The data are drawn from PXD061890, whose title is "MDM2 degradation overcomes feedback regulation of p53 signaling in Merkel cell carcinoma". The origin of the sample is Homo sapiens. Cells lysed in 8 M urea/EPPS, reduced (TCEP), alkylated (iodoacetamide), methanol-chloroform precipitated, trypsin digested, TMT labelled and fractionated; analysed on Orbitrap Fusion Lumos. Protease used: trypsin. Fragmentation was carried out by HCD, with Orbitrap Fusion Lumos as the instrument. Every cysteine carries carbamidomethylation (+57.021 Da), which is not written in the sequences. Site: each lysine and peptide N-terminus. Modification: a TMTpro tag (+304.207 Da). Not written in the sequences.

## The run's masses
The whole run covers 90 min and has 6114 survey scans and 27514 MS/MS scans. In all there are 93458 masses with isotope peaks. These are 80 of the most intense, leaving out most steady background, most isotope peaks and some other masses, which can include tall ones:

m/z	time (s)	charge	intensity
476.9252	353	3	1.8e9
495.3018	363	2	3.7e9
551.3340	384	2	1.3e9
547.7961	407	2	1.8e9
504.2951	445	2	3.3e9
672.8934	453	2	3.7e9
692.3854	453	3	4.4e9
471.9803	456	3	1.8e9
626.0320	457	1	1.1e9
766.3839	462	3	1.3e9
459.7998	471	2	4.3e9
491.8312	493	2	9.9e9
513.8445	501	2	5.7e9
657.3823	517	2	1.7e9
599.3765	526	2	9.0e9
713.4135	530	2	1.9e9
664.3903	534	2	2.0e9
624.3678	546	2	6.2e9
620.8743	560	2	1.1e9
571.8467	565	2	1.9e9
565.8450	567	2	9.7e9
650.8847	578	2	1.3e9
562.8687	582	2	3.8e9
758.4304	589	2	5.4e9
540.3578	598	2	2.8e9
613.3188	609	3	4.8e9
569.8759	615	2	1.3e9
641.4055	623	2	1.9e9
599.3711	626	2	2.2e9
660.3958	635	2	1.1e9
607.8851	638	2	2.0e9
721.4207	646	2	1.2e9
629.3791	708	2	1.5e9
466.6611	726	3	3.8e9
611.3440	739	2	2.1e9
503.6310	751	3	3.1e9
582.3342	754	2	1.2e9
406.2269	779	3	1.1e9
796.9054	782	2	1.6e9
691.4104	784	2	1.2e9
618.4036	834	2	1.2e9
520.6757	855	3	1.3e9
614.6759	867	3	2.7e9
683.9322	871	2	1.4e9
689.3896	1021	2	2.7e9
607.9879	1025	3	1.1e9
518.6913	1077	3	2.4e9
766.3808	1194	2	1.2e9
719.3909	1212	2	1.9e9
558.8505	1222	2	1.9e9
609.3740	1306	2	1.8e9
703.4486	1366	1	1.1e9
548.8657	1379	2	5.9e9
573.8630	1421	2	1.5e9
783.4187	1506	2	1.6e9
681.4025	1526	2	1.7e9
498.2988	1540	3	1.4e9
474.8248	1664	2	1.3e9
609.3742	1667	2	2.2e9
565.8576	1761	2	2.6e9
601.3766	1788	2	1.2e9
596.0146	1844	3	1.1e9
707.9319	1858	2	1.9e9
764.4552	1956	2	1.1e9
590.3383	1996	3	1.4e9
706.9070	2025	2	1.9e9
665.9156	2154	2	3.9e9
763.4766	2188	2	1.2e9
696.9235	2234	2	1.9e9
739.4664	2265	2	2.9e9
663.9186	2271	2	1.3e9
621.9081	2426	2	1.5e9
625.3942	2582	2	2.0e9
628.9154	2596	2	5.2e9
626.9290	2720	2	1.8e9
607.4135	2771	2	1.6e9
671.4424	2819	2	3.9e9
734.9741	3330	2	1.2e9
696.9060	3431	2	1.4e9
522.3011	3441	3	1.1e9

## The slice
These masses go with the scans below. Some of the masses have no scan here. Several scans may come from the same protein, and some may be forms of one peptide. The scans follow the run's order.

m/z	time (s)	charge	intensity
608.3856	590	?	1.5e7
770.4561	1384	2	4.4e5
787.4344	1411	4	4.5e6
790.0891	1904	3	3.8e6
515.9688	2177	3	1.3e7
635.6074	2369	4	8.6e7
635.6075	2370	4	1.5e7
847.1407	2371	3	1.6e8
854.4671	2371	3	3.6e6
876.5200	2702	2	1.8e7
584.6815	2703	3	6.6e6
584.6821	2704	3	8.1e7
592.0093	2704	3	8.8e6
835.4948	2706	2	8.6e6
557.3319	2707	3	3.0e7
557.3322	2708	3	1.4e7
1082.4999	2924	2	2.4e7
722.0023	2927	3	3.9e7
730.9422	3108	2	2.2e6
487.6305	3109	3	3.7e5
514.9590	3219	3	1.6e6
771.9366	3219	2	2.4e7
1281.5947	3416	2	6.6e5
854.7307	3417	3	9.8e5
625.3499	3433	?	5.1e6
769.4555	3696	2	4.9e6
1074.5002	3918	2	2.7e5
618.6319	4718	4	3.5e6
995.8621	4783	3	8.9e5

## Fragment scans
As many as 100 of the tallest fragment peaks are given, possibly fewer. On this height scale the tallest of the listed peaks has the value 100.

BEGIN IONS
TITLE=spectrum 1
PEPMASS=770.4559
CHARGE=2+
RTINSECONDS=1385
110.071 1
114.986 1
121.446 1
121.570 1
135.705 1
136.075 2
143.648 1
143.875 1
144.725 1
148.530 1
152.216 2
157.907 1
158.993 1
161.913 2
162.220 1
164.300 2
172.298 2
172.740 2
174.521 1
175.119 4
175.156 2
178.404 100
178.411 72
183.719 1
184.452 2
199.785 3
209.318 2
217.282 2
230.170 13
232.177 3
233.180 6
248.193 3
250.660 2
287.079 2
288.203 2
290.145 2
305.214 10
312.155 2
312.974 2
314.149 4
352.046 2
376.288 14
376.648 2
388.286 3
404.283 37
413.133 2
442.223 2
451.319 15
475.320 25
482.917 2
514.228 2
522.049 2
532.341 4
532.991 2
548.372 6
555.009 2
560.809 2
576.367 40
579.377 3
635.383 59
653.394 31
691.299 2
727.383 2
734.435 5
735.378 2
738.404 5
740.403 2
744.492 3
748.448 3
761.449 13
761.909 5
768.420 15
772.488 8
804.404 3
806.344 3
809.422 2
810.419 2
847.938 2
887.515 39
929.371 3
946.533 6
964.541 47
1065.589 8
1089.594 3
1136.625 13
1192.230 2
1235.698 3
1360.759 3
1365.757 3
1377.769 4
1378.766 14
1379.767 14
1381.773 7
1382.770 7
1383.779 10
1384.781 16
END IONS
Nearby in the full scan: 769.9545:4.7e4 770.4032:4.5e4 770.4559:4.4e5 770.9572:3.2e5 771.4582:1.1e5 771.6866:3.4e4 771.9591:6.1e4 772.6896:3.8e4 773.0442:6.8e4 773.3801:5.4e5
Interpreted peaks:
451.319	y1 +K
653.394	y2 +W(+15.99)
768.420	y3 +D
964.541	y5 +PV
1065.589	y6 +T
1136.625	y7 +A
404.283	b1 +V
475.320	b2 +A
576.367	b3 +T
772.488	b5 +PV
887.515	b6 +D
1089.594	b7 +W(+15.99)
635.383	y2-H2O
946.533	y5-H2O
376.288	a1
548.372	a3
744.492	a5
761.449	precursor-H2O++
312.155	internal PVD
514.228	internal PVDW(+15.99)
305.214	whole tag
Proposed peptide: VATPVDW(+15.99)K [90%]

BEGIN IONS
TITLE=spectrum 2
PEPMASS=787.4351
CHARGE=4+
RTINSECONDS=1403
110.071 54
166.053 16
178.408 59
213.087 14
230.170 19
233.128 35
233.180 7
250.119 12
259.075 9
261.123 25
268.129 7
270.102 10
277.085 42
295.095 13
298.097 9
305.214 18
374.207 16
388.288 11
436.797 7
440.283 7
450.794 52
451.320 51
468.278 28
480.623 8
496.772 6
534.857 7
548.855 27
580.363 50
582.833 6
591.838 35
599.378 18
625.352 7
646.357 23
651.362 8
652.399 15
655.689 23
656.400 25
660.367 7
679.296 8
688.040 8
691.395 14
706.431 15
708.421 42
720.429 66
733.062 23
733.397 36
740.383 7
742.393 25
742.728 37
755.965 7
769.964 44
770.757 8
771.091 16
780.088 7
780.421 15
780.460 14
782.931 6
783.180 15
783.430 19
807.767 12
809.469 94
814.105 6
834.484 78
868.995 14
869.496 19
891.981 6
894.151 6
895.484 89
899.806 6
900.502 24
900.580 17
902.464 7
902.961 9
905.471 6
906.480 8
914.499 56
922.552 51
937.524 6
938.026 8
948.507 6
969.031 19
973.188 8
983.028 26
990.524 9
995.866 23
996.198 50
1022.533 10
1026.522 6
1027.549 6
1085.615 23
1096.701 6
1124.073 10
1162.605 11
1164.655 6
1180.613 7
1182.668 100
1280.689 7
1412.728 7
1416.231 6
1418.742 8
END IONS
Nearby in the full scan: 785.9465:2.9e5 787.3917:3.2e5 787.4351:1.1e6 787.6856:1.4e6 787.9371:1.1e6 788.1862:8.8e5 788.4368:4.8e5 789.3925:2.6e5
Interpreted peaks:
451.320	y1 +K
580.363	y2 +E
708.421	y3 +Q
809.469	y4 +T
922.552	y5 +L
1085.615	y6 +Y
1182.668	y7 +P
591.838	y7++
660.367	y8++ +H
740.383	y9++ +C
1124.073	y16++
468.278	b1 +Y
900.580	b2 +K
450.794	b2++
1096.701	b4 +PV
548.855	b4++
599.378	b5++ +T
656.400	b6++ +N
720.429	b7++ +Q
769.964	b8++ +V
834.484	b9++ +E
914.499	b10++ +C
983.028	b11++ +H
655.689	b11+++
688.040	b12+++ +P
742.393	b13+++ +Y
780.088	b14+++ +L
691.395	y3-NH3
1164.655	y7-H2O
582.833	y7-H2O++
651.362	y8-H2O++
440.283	a1
782.931	precursor-H2O++++
783.180	precursor-NH3++++
233.128	internal PY-CO
261.123	internal PY
270.102	internal CH-CO
298.097	internal CH
374.207	internal PYL
110.071	immonium H
305.214	whole tag
742.728	b13+++ M+1
780.421	b14+++ M+1
783.430	precursor-NH3++++ M+1
Proposed peptide: YKPVTNQVECHPYLTQEK [99%]

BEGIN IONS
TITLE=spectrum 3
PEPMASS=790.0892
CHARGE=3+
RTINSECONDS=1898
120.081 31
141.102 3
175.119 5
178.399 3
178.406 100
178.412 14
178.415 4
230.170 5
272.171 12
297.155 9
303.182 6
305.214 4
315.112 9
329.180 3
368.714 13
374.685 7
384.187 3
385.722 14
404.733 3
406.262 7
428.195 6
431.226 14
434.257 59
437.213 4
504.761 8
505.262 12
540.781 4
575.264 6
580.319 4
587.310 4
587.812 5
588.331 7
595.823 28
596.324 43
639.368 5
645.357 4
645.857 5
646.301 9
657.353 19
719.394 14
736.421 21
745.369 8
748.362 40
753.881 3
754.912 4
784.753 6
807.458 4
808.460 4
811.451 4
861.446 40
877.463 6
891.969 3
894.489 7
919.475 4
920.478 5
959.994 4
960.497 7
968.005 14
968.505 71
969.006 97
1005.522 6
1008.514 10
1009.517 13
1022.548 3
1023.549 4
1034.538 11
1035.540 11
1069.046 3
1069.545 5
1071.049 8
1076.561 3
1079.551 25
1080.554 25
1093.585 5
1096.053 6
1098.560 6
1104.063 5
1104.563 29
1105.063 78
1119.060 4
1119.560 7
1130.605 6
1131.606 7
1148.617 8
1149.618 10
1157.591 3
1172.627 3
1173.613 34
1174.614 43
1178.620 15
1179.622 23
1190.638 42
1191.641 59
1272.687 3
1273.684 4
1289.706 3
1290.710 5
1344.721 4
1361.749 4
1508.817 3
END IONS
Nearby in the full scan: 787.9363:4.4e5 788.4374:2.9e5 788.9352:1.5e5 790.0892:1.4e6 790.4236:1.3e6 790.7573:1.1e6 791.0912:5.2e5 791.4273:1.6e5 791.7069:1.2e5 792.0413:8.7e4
Interpreted peaks:
175.119	y1 +R
272.171	y2 +P
639.368	y5 +PNR
736.421	y6 +P
368.714	y6++
807.458	y7 +A
894.489	y8 +S
1022.548	y9 +Q
1093.585	y10 +A
1190.638	y11 +P
595.823	y11++
1289.706	y12 +V
645.357	y12++
919.475	y17++
968.005	y18++ +P
434.257	b1 +E
588.331	b3 +PG
748.362	b4 +C
861.446	b5 +L
1008.514	b6 +F
1079.551	b7 +A
1178.620	b8 +V
719.394	y6-NH3
877.463	y8-NH3
1005.522	y9-NH3
1076.561	y10-NH3
1172.627	y11-H2O
1173.613	y11-NH3
587.310	y11-NH3++
1272.687	y12-NH3
406.262	a1
297.155	internal PAQ
315.112	internal PGC
384.187	internal PAQS
428.195	internal PGCL
575.264	internal PGCLF
646.301	internal PGCLFA
120.081	immonium F
305.214	whole tag
587.812	y11-NH3++ M+1
645.857	y12++ M+1
1023.549	y9 M+1
1080.554	b7 M+1
1174.614	y11-NH3 M+1
1191.641	y11 M+1
1273.684	y12-NH3 M+1
1290.710	y12 M+1
Proposed peptide: EPGCLFAVPAQSAPPNRPR [99%]

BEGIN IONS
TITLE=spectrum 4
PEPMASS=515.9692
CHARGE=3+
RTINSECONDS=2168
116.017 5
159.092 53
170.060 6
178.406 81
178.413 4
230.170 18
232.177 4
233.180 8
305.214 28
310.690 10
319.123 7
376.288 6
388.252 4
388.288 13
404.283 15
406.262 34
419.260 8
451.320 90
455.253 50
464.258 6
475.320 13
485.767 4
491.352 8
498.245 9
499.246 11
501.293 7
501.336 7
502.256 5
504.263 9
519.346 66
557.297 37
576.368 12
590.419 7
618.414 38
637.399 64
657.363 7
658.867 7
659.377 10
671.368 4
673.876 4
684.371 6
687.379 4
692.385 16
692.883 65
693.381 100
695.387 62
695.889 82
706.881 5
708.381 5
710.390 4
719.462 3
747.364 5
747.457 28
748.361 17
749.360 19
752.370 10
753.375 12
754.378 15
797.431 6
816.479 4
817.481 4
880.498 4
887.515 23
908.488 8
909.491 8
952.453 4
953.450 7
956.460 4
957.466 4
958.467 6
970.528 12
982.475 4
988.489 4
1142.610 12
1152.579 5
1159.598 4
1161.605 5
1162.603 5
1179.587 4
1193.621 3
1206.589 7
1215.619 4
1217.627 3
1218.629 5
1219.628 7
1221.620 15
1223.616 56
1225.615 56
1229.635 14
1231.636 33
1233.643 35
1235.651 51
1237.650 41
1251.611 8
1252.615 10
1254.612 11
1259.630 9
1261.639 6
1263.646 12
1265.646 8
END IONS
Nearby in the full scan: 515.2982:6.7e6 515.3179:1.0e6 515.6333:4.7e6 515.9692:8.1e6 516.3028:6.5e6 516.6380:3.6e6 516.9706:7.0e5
Relative to scan 1, the neutral mass is about 5.99 Da heavier. Shared peaks include scan 1's b1, b2, b3 and y1. Shifted by that mass: scan 1's y5 to 970.528, y7 to 1142.610.
Interpreted peaks:
451.320	y1 +K
637.399	y2 +W
970.528	y5 +PVD(+21.98)
485.767	y5++
1142.610	y7 +AT
404.283	b1 +V
475.320	b2 +A
576.368	b3 +T
909.491	b6 +PVD(+21.98)
310.690	y2-NH3++
376.288	a1
159.092	immonium W
305.214	whole tag
Proposed peptide: VATPVDWK with a sodium ion in place of a proton (+21.982 Da) (unlocalised) [90%]

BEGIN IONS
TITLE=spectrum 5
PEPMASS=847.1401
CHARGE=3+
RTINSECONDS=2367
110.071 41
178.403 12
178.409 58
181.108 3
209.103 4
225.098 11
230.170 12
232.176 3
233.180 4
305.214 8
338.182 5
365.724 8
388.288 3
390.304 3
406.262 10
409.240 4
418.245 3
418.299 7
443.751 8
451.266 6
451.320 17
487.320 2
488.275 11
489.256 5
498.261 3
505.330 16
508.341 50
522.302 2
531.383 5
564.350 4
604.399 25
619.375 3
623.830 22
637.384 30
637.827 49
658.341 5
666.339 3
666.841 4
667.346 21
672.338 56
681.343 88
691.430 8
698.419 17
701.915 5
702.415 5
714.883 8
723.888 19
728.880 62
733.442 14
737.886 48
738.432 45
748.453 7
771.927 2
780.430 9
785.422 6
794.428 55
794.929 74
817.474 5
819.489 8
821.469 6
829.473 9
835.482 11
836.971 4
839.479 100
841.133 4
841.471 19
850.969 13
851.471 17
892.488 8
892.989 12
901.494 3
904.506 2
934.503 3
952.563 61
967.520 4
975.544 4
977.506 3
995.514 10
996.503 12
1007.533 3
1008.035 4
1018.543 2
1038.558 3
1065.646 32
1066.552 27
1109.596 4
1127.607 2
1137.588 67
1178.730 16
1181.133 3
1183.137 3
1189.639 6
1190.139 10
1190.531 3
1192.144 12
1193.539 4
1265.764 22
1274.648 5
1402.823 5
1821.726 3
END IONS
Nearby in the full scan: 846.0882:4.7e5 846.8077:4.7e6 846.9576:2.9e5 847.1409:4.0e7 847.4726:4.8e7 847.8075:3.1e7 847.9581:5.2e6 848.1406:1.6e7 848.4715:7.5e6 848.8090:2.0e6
Interpreted peaks:
451.320	y1 +K
508.341	y2 +G
637.384	y3 +E
738.432	y4 +T
839.479	y5 +T
952.563	y6 +I
1065.646	y7 +L
1178.730	y8 +L
1265.764	y9 +S
1402.823	y10 +H
701.915	y10++
406.262	b1 +T
505.330	b2 +V
604.399	b3 +V
691.430	b4 +S
748.453	b5 +G
835.482	b6 +S
995.514	b7 +C
1066.552	b8 +A
1137.588	b9 +A
1274.648	b10 +H
637.827	b10++
681.343	b11++ +S
737.886	b12++ +L
794.428	b13++ +L
850.969	b14++ +I
901.494	b15++ +T
619.375	y3-H2O
821.469	y5-H2O
487.320	b2-H2O
817.474	b6-H2O
977.506	b7-H2O
672.338	b11-H2O++
728.880	b12-H2O++
785.422	b13-H2O++
892.488	b15-H2O++
1007.533	b17-H2O++
967.520	a7
1038.558	a8
1109.596	a9
841.133	precursor-H2O+++
841.471	precursor-NH3+++
181.108	internal AH-CO
209.103	internal AH
225.098	internal HS
338.182	internal HSL
451.266	internal HSLL
110.071	immonium H
305.214	whole tag
702.415	y10++ M+1
794.929	b13++ M+1
851.471	b14++ M+1
892.989	b15-H2O++ M+1
1008.035	b17-H2O++ M+1
Proposed peptide: TVVSGSCAAHSLLITTEGK [99%]

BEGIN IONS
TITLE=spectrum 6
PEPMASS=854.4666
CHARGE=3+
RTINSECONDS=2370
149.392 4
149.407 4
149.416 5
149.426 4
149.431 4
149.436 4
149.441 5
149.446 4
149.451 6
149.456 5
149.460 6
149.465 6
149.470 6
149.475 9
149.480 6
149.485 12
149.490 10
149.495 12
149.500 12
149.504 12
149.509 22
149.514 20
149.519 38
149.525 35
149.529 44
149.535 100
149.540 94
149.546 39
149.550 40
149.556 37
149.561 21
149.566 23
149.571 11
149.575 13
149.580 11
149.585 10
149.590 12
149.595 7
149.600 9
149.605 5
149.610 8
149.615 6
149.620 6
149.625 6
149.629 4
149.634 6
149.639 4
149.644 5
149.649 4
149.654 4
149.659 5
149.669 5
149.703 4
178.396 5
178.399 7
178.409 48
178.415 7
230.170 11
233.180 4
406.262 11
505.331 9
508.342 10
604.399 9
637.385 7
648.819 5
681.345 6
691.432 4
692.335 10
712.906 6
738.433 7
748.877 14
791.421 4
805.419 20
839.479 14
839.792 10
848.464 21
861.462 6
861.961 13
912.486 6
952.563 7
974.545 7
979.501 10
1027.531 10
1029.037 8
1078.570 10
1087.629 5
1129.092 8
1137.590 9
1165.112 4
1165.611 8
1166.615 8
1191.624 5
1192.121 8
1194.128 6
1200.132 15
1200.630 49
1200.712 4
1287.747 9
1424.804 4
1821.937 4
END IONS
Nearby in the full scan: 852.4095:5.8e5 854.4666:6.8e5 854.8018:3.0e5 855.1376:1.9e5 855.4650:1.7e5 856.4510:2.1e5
Interpreted peaks: -
Proposed peptide: unidentified

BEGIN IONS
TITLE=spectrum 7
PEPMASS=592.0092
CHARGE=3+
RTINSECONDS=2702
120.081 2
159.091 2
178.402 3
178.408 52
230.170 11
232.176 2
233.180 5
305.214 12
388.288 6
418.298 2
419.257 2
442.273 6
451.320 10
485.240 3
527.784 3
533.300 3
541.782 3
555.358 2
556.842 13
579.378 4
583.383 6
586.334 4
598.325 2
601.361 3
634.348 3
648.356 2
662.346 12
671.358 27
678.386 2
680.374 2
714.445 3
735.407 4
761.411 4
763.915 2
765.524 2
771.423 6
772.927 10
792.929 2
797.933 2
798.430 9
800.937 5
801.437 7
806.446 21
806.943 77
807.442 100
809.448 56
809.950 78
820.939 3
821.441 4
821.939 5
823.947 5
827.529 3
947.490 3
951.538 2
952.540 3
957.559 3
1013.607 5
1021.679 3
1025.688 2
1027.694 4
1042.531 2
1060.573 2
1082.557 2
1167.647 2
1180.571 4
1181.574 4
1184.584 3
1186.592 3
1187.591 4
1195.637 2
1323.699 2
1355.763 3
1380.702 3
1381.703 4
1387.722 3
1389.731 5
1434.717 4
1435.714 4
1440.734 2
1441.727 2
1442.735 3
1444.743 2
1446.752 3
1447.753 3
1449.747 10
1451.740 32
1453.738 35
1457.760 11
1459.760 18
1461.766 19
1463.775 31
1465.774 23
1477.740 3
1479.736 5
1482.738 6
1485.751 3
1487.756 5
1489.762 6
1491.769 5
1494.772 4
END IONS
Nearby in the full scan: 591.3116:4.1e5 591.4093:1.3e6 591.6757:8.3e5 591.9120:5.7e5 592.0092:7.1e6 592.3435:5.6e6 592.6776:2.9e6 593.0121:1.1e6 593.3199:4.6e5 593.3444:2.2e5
Interpreted peaks: -
Proposed peptide: none found

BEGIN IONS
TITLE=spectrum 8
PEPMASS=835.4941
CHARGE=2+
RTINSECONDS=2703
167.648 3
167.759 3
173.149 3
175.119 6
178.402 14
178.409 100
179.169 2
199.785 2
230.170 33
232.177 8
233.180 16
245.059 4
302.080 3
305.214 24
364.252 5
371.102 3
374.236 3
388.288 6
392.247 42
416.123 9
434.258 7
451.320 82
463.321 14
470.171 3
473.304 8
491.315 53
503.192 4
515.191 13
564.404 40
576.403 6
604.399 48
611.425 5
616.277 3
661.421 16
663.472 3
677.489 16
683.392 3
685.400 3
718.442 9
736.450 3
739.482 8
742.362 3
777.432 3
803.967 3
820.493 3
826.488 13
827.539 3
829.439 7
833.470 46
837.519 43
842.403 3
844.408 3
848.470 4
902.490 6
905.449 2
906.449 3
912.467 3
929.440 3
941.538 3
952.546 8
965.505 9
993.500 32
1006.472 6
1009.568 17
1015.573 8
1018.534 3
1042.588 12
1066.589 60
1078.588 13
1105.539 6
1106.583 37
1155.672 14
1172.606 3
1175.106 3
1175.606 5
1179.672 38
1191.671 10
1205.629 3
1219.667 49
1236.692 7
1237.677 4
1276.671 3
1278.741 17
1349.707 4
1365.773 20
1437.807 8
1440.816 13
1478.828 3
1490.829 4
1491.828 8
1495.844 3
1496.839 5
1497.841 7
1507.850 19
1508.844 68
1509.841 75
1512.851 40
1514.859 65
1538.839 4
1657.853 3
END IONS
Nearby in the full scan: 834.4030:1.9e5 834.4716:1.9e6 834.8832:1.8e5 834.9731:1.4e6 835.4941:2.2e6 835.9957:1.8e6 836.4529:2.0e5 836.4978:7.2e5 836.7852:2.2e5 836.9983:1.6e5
Interpreted peaks:
451.320	y1 +K
564.404	y2 +L
677.489	y3 +L
837.519	y4 +C
952.546	y5 +D
1009.568	y6 +G
1066.589	y7 +G
1179.672	y8 +L
1278.741	y9 +V
392.247	b1 +S
491.315	b2 +V
604.399	b3 +L
661.421	b4 +G
718.442	b5 +G
833.470	b6 +D
993.500	b7 +C
1106.583	b8 +L
1219.667	b9 +L
820.493	y4-NH3
473.304	b2-H2O
364.252	a1
463.321	a2
576.403	a3
965.505	a7
1078.588	a8
1191.671	a9
826.488	precursor-H2O++
305.214	whole tag
Proposed peptide: SVLGGDCLLK [99%]

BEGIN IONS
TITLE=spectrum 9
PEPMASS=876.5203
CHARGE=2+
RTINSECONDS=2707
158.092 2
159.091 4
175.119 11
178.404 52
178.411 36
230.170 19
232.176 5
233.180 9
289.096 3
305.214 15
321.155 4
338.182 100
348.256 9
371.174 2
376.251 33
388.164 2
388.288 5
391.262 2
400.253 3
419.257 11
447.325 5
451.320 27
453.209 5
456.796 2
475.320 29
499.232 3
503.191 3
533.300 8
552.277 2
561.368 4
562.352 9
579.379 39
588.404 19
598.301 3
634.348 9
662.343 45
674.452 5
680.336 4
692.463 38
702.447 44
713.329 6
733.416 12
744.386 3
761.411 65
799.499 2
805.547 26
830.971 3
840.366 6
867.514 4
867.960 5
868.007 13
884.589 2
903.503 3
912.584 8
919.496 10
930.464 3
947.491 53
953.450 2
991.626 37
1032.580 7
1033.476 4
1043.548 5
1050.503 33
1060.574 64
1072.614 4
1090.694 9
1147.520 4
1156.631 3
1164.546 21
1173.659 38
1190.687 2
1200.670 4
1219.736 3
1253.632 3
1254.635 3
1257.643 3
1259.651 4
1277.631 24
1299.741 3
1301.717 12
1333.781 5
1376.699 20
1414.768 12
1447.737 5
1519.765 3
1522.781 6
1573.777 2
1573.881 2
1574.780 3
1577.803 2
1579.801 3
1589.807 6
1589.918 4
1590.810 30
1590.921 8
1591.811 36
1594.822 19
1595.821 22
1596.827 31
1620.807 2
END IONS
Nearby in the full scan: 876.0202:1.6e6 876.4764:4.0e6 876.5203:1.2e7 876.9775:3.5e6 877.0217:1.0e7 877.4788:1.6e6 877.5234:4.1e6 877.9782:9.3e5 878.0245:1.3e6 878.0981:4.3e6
Interpreted peaks:
451.320	y1 +K
579.379	y2 +Q
692.463	y3 +I
805.547	y4 +L
991.626	y5 +W
1090.694	y6 +V
1219.736	y7 +E
1333.781	y8 +N
419.257	b1 +N
533.300	b2 +N
662.343	b3 +E
761.411	b4 +V
947.491	b5 +W
1060.574	b6 +L
1173.659	b7 +I
1301.717	b8 +Q
561.368	y2-H2O
562.352	y2-NH3
674.452	y3-H2O
744.386	b4-NH3
930.464	b5-NH3
1043.548	b6-NH3
1156.631	b7-NH3
391.262	a1
634.348	a3
733.416	a4
919.496	a5
1032.580	a6
867.514	precursor-H2O++
868.007	precursor-NH3++
159.091	immonium W
305.214	whole tag
Proposed peptide: NNEVWLIQK [99%]
Probably mixed in: AVLNPLCQVDYR (2+, m/z 876.48): y1 175.119, y2 338.182, y3 453.209, b2 475.320, y4 552.277, b3 588.404, y5 680.336, b4 702.447, b5 799.499, y6 840.366, b6 912.584, y7 953.450, y8 1050.503, b7 1072.614, y9 1164.546, b8 1200.670, y10 1277.631, b9 1299.741, y11 1376.699, b10 1414.768

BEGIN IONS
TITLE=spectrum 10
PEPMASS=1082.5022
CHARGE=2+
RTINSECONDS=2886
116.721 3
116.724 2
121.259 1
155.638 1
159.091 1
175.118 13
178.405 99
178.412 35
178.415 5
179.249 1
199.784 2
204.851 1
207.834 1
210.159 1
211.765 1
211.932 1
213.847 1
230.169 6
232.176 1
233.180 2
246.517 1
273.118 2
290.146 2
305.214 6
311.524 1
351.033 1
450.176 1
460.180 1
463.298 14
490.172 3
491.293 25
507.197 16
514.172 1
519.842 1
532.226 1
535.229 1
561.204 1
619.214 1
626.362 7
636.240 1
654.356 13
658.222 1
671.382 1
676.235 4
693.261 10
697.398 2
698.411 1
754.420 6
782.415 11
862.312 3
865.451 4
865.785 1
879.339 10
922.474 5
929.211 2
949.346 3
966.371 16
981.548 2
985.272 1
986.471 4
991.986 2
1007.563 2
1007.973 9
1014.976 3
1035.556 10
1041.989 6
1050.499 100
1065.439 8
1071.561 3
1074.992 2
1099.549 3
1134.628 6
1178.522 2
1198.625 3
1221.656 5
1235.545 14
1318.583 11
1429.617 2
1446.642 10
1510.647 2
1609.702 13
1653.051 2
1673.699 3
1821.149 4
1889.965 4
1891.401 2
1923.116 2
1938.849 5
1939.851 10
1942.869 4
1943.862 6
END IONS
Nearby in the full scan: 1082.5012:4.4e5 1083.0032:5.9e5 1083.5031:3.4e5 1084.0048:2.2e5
Interpreted peaks:
175.118	y1 +R
290.146	y2 +D
450.176	y3 +C
507.197	y4 +G
636.240	y5 +E
693.261	y6 +G
879.339	y7 +W
966.371	y8 +S
1065.439	y9 +V
1178.522	y10 +I
1235.545	y11 +G
1510.647	y13 +QM(+15.99)
1673.699	y14 +Y
491.293	b1 +W
654.356	b2 +Y
782.415	b3 +Q
986.471	b5 +M(+15.99)G
1099.549	b6 +I
1198.625	b7 +V
273.118	y2-NH3
490.172	y4-NH3
619.214	y5-NH3
676.235	y6-NH3
862.312	y7-NH3
949.346	y8-NH3
1318.583	y12-CH4SO
1446.642	y13-CH4SO
1609.702	y14-CH4SO
865.451	b4-CH4SO
922.474	b5-CH4SO
1035.556	b6-CH4SO
1134.628	b7-CH4SO
1221.656	b8-CH4SO
463.298	a1
626.362	a2
754.420	a3
1071.561	a6
1050.499	precursor-CH4SO++
460.180	internal SWGE
159.091	immonium W
305.214	whole tag
Proposed peptide: WYQM(+15.99)GIVSWGEGCDR [99%]

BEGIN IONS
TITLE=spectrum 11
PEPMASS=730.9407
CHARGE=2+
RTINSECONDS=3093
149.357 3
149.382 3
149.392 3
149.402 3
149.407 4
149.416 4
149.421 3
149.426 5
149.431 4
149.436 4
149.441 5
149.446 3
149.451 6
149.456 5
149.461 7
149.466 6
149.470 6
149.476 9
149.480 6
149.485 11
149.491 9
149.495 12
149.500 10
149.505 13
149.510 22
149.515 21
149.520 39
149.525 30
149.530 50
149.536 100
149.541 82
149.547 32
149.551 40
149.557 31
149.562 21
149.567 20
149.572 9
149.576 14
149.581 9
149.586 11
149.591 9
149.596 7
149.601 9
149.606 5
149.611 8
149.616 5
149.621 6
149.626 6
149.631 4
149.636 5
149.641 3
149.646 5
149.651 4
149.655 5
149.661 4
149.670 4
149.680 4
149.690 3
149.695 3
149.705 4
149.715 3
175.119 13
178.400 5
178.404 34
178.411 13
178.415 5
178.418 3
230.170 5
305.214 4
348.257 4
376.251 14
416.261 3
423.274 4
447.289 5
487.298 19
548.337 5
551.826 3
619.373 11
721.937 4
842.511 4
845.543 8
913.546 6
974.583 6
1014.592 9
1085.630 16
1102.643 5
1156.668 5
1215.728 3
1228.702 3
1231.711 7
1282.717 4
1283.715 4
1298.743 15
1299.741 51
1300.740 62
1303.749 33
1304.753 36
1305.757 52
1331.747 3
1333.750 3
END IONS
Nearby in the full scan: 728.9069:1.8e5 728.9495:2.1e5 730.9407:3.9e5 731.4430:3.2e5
Interpreted peaks:
175.119	y1 +R
416.261	y4 +GLA
487.298	y5 +A
842.511	y8 +LLE
913.546	y9 +A
1014.592	y10 +T
1085.630	y11 +A
376.251	b1 +A
447.289	b2 +A
548.337	b3 +T
619.373	b4 +A
845.543	b6 +LL
974.583	b7 +E
1102.643	b9 +AG
1215.728	b10 +L
348.257	a1
721.937	precursor-H2O++
305.214	whole tag
Proposed peptide: AATALLEAGLAR [90%]

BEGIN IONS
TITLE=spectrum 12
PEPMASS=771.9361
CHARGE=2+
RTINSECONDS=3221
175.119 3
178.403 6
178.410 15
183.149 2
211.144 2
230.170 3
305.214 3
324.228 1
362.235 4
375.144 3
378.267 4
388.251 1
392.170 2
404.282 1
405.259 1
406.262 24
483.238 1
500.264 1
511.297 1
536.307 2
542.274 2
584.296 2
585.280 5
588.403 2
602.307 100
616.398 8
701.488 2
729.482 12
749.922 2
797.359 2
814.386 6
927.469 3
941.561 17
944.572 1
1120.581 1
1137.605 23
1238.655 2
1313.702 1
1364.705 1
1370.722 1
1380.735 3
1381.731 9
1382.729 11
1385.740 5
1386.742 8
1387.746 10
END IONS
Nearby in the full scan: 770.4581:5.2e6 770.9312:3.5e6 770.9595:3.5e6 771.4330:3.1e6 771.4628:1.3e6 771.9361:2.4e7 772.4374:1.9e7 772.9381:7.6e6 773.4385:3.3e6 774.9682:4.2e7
Interpreted peaks:
175.119	y1 +R
392.170	y3 +GC
602.307	y5 +PL
814.386	y7 +PD
927.469	y8 +L
1137.605	y10 +PL
406.262	b1 +T
616.398	b3 +PL
729.482	b4 +L
941.561	b6 +PD
375.144	y3-NH3
585.280	y5-NH3
797.359	y7-NH3
1120.581	y10-NH3
378.267	a1
588.403	a3
701.488	a4
183.149	internal PL-CO
211.144	internal PL
324.228	internal PLL
536.307	internal PLLPD
305.214	whole tag
Proposed peptide: TPLLPDPLGCR [99%]

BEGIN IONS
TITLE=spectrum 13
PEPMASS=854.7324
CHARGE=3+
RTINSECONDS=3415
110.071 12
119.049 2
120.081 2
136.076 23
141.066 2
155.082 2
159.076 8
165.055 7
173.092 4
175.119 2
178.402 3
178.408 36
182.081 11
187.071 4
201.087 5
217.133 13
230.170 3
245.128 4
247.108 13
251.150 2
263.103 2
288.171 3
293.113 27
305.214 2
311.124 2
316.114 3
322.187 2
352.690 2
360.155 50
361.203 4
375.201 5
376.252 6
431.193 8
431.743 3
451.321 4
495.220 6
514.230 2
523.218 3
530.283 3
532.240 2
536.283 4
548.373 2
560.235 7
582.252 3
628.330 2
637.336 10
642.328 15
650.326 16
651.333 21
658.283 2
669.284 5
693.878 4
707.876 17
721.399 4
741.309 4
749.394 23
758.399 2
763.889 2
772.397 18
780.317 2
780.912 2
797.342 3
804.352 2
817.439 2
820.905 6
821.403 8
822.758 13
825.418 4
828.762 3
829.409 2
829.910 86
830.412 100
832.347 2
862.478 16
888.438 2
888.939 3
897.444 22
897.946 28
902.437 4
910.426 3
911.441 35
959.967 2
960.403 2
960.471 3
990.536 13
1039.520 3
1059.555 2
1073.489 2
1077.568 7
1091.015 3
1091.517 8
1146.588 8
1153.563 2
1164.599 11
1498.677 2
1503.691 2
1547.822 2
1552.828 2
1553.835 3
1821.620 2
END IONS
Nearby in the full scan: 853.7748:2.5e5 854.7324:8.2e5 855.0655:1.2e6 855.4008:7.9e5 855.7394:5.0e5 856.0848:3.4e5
Interpreted peaks:
182.081	y1 +Y
311.124	y2 +E
741.309	y6
376.252	b1 +A
536.283	b2 +C
650.326	b3 +N
749.394	b4 +V
862.478	b5 +L
990.536	b6 +Q
1077.568	b7 +S
1164.599	b8 +S
651.333	b9++ +H
707.876	b10++ +L
772.397	b11++ +E
829.910	b12++ +D
911.441	b13++ +Y
959.967	b14++ +P
1091.015	b16++ +FN(+0.98)
293.113	y2-H2O
1059.555	b7-H2O
1146.588	b8-H2O
642.328	b9-H2O++
763.889	b11-NH3++
820.905	b12-H2O++
821.403	b12-NH3++
902.437	b13-H2O++
721.399	a4
159.076	internal N(+0.98)A-CO
173.092	internal AE-CO
187.071	internal N(+0.98)A
201.087	internal AE
217.133	internal PF-CO
245.128	internal PF
251.150	internal HL
263.103	internal FN(+0.98)
316.114	internal N(+0.98)AE
360.155	internal PFN(+0.98)
431.193	internal PFN(+0.98)A
495.220	internal HLED
523.218	internal DYPF
560.235	internal PFN(+0.98)AE
110.071	immonium H
120.081	immonium F
136.076	immonium Y
305.214	whole tag
830.412	b12++ M+1
960.471	b14++ M+1
1091.517	b16++ M+1
Proposed peptide: ACNVLQSSHLEDYPFN(+0.98)AEY [90%]

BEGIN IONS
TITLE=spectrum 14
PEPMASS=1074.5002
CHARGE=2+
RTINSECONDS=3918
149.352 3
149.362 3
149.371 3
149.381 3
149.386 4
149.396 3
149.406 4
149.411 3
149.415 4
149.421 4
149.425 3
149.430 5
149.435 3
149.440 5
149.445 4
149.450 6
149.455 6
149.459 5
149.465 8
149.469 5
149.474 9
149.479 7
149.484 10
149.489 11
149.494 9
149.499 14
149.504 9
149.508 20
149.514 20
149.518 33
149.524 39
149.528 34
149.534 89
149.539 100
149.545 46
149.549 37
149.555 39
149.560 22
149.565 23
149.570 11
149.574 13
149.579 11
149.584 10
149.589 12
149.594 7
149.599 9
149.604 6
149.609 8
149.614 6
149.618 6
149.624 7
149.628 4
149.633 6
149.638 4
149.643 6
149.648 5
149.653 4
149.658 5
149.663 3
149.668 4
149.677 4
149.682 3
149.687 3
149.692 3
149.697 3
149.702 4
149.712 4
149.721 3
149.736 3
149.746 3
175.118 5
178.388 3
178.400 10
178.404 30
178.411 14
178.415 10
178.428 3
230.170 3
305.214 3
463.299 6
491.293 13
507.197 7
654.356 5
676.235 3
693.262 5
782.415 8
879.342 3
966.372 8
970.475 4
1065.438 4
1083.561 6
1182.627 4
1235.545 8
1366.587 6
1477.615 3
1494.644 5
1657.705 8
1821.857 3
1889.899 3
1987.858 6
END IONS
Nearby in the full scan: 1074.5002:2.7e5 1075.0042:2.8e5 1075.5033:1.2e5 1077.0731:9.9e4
Against scan 10, this peptide measures about 16.00 Da lighter. The peaks in common include that scan's b3, y1, y4, y6, y7, y8, y9 and y11. Shifted by that mass: scan 10's b5 to 970.475, b6 to 1083.561, b7 to 1182.627, y13 to 1494.644, y14 to 1657.705.
Interpreted peaks:
175.118	y1 +R
507.197	y4 +GCD
693.262	y6 +GE
879.342	y7 +W
966.372	y8 +S
1065.438	y9 +V
1235.545	y11 +GI
1366.587	y12 +M
1494.644	y13 +Q
1657.705	y14 +Y
491.293	b1 +W
654.356	b2 +Y
782.415	b3 +Q
970.475	b5 +MG
1083.561	b6 +I
1182.627	b7 +V
676.235	y6-NH3
1477.615	y13-NH3
463.299	a1
305.214	whole tag
Proposed peptide: WYQMGIVSWGEGCDR [90%]

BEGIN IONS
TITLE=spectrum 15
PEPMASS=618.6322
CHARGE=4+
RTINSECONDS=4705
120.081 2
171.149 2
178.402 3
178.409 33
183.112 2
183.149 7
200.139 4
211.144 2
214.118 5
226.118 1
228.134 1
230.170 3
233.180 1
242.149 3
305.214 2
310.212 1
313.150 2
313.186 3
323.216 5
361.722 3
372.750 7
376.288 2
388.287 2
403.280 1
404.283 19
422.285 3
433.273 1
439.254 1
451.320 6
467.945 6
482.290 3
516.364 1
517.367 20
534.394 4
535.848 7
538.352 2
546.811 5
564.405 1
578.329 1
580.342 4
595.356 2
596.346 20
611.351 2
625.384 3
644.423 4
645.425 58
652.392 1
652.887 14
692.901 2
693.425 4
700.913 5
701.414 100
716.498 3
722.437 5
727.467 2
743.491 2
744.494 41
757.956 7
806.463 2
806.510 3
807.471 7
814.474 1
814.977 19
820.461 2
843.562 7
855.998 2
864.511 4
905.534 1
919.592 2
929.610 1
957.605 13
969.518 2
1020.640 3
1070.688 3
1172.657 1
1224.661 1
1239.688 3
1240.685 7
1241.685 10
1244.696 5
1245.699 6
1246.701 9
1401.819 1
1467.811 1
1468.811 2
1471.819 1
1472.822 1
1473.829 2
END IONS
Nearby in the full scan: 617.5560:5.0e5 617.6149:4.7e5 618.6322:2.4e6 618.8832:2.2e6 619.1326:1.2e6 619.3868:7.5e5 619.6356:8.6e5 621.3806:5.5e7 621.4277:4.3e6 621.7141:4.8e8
Interpreted peaks:
451.320	y1 +K
611.351	y2 +C
807.471	y4 +PV
482.290	y5++ +R
546.811	y6++ +E
596.346	y7++ +V
652.887	y8++ +L
1401.819	y9 +P
701.414	y9++
467.945	y9+++
757.956	y10++ +L
814.977	y11++ +N
864.511	y12++ +V
652.392	y14+++ +QV
404.283	b1 +V
517.367	b2 +L
645.425	b3 +Q
744.494	b4 +V
843.562	b5 +V
957.605	b6 +N
1070.688	b7 +L
692.901	y9-NH3++
806.463	y11-NH3++
855.998	y12-NH3++
905.534	y13-NH3++
727.467	b4-NH3
376.288	a1
716.498	a4
929.610	a6
183.149	internal LP-CO
200.139	internal QV-CO
211.144	internal LP
214.118	internal VN
228.134	internal QV
242.149	internal LQ
310.212	internal PLV
313.186	internal VVN
439.254	internal PLVE
595.356	internal PLVER
305.214	whole tag
Proposed peptide: VLQVVNLPLVERPVCK [70%]; VLQVVNLPIVERPVCK [30%]
Leucine and isoleucine cannot be told apart here.

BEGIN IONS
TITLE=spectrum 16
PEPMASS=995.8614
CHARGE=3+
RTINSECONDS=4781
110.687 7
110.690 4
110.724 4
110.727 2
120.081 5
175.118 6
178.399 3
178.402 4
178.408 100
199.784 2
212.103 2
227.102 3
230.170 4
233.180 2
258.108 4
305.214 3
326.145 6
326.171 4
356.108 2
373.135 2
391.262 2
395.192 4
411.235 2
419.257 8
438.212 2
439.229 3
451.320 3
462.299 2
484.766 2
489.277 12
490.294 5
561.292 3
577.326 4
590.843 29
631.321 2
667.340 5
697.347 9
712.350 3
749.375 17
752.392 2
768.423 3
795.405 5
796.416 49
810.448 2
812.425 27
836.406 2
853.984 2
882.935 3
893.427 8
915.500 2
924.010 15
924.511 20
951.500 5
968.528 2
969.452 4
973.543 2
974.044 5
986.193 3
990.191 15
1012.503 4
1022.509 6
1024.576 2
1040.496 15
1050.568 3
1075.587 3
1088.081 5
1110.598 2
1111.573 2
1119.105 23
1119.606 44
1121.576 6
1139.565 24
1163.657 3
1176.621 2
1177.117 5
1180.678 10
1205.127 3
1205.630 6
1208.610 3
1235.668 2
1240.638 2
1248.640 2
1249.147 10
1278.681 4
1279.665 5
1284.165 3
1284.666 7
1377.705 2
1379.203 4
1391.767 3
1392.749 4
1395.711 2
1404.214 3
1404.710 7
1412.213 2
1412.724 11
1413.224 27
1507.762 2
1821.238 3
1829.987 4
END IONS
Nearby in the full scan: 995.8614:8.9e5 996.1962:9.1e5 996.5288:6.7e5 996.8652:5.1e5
Interpreted peaks:
175.118	y1 +R
489.277	y5
812.425	y8 +PPE
968.528	y9 +R
484.766	y9++
1180.678	y11 +IV
590.843	y11++
924.010	y17++
973.543	y18++ +V
1075.587	y20++ +GF
1119.105	y21++ +S
1176.621	y22++ +D
1205.127	y23++ +G
1248.640	y24++ +S
1284.165	y25++ +A
419.257	b1 +N
490.294	b2 +A
577.326	b3 +S
749.375	b5 +GD
836.406	b6 +S
893.427	b7 +G
1040.496	b8 +F
1139.565	b9 +V
1249.147	b21++
795.405	y8-NH3
951.500	y9-NH3
1050.568	y10-NH3
1163.657	y11-NH3
1278.681	y12-NH3
1391.767	y13-NH3
1829.987	y17-NH3
915.500	y17-NH3++
1110.598	y21-NH3++
1240.638	b21-NH3++
391.262	a1
462.299	a2
1012.503	a8
1111.573	a9
990.191	precursor-NH3+++
212.103	internal PN
227.102	internal PE
326.145	internal PNN
439.229	internal PNNI
667.340	internal PNNILD
120.081	immonium F
305.214	whole tag
924.511	y17++ M+1
974.044	y18++ M+1
1119.606	y21++ M+1
1177.117	y22++ M+1
1205.630	y23++ M+1
1284.666	y25++ M+1
Proposed peptide: NASGDSGFVPNNILDIVRPPESGLGR [99%]

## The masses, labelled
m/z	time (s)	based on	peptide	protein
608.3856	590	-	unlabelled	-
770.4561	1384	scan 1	VATPVDW(+15.99)K	PRDX6
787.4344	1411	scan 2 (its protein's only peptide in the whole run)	YKPVTNQVECHPYLTQEK	AKR1B10 (or a close relative) (rests on one peptide)
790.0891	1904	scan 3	EPGCLFAVPAQSAPPNRPR	ADAM11
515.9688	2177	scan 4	VATPVDWK with a sodium ion in place of a proton (+21.982 Da) (unlocalised)	PRDX6
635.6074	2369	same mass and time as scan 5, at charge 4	TVVSGSCAAHSLLITTEGK	RCC2
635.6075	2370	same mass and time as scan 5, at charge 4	TVVSGSCAAHSLLITTEGK	RCC2
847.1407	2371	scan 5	TVVSGSCAAHSLLITTEGK	RCC2
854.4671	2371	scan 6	unlabelled	-
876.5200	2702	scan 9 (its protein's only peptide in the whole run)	NNEVWLIQK	HEBP2 (rests on one peptide)
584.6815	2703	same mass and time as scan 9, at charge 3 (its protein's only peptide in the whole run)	NNEVWLIQK	HEBP2 (rests on one peptide)
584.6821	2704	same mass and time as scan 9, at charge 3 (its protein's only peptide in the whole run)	NNEVWLIQK	HEBP2 (rests on one peptide)
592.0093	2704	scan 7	unlabelled	-
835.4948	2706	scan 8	SVLGGDCLLK	CSK
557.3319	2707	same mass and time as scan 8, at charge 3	SVLGGDCLLK	CSK
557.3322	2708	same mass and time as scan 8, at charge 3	SVLGGDCLLK	CSK
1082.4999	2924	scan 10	WYQM(+15.99)GIVSWGEGCDR	F2 of Bos taurus, a contaminant
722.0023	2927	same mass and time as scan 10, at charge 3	WYQM(+15.99)GIVSWGEGCDR	F2 of Bos taurus, a contaminant
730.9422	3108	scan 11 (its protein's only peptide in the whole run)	AATALLEAGLAR	PTPMT1 (rests on one peptide)
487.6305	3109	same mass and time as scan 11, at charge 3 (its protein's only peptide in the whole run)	AATALLEAGLAR	PTPMT1 (rests on one peptide)
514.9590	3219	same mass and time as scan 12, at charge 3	TPLLPDPLGCR	ADAM11
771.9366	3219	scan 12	TPLLPDPLGCR	ADAM11
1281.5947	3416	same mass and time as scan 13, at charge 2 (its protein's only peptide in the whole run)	ACNVLQSSHLEDYPFN(+0.98)AEY	AKR1B10 (rests on one peptide)
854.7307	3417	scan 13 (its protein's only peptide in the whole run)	ACNVLQSSHLEDYPFN(+0.98)AEY	AKR1B10 (rests on one peptide)
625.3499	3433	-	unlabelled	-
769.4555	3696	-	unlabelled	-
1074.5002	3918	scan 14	WYQMGIVSWGEGCDR	F2 of Bos taurus, a contaminant
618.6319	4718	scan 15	VLQVVNLPLVERPVCK (I or L uncertain)	F2 of Bos taurus, a contaminant
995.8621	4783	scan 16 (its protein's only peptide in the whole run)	NASGDSGFVPNNILDIVRPPESGLGR	EPS8 (rests on one peptide)

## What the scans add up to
- Scans 2 and 13: 2 peptides of Aldo-keto reductase family 1 member B10 (AKR1B10, O60218). These scans cover residues 178-195 and 298-316 of its 316 residues. 1 of the peptides could also come from a close relative.
- Scans 3 and 12: 2 peptides of Disintegrin and metalloproteinase domain-containing protein 11 (ADAM11, O75078). These scans cover residues 191-220 of its 769 residues.
- Scans 10, 14 and 15: 2 peptides of Prothrombin (F2, P00735, Bos taurus), a common contaminant. These scans cover residues 525-540 and 585-599 of its 625 residues.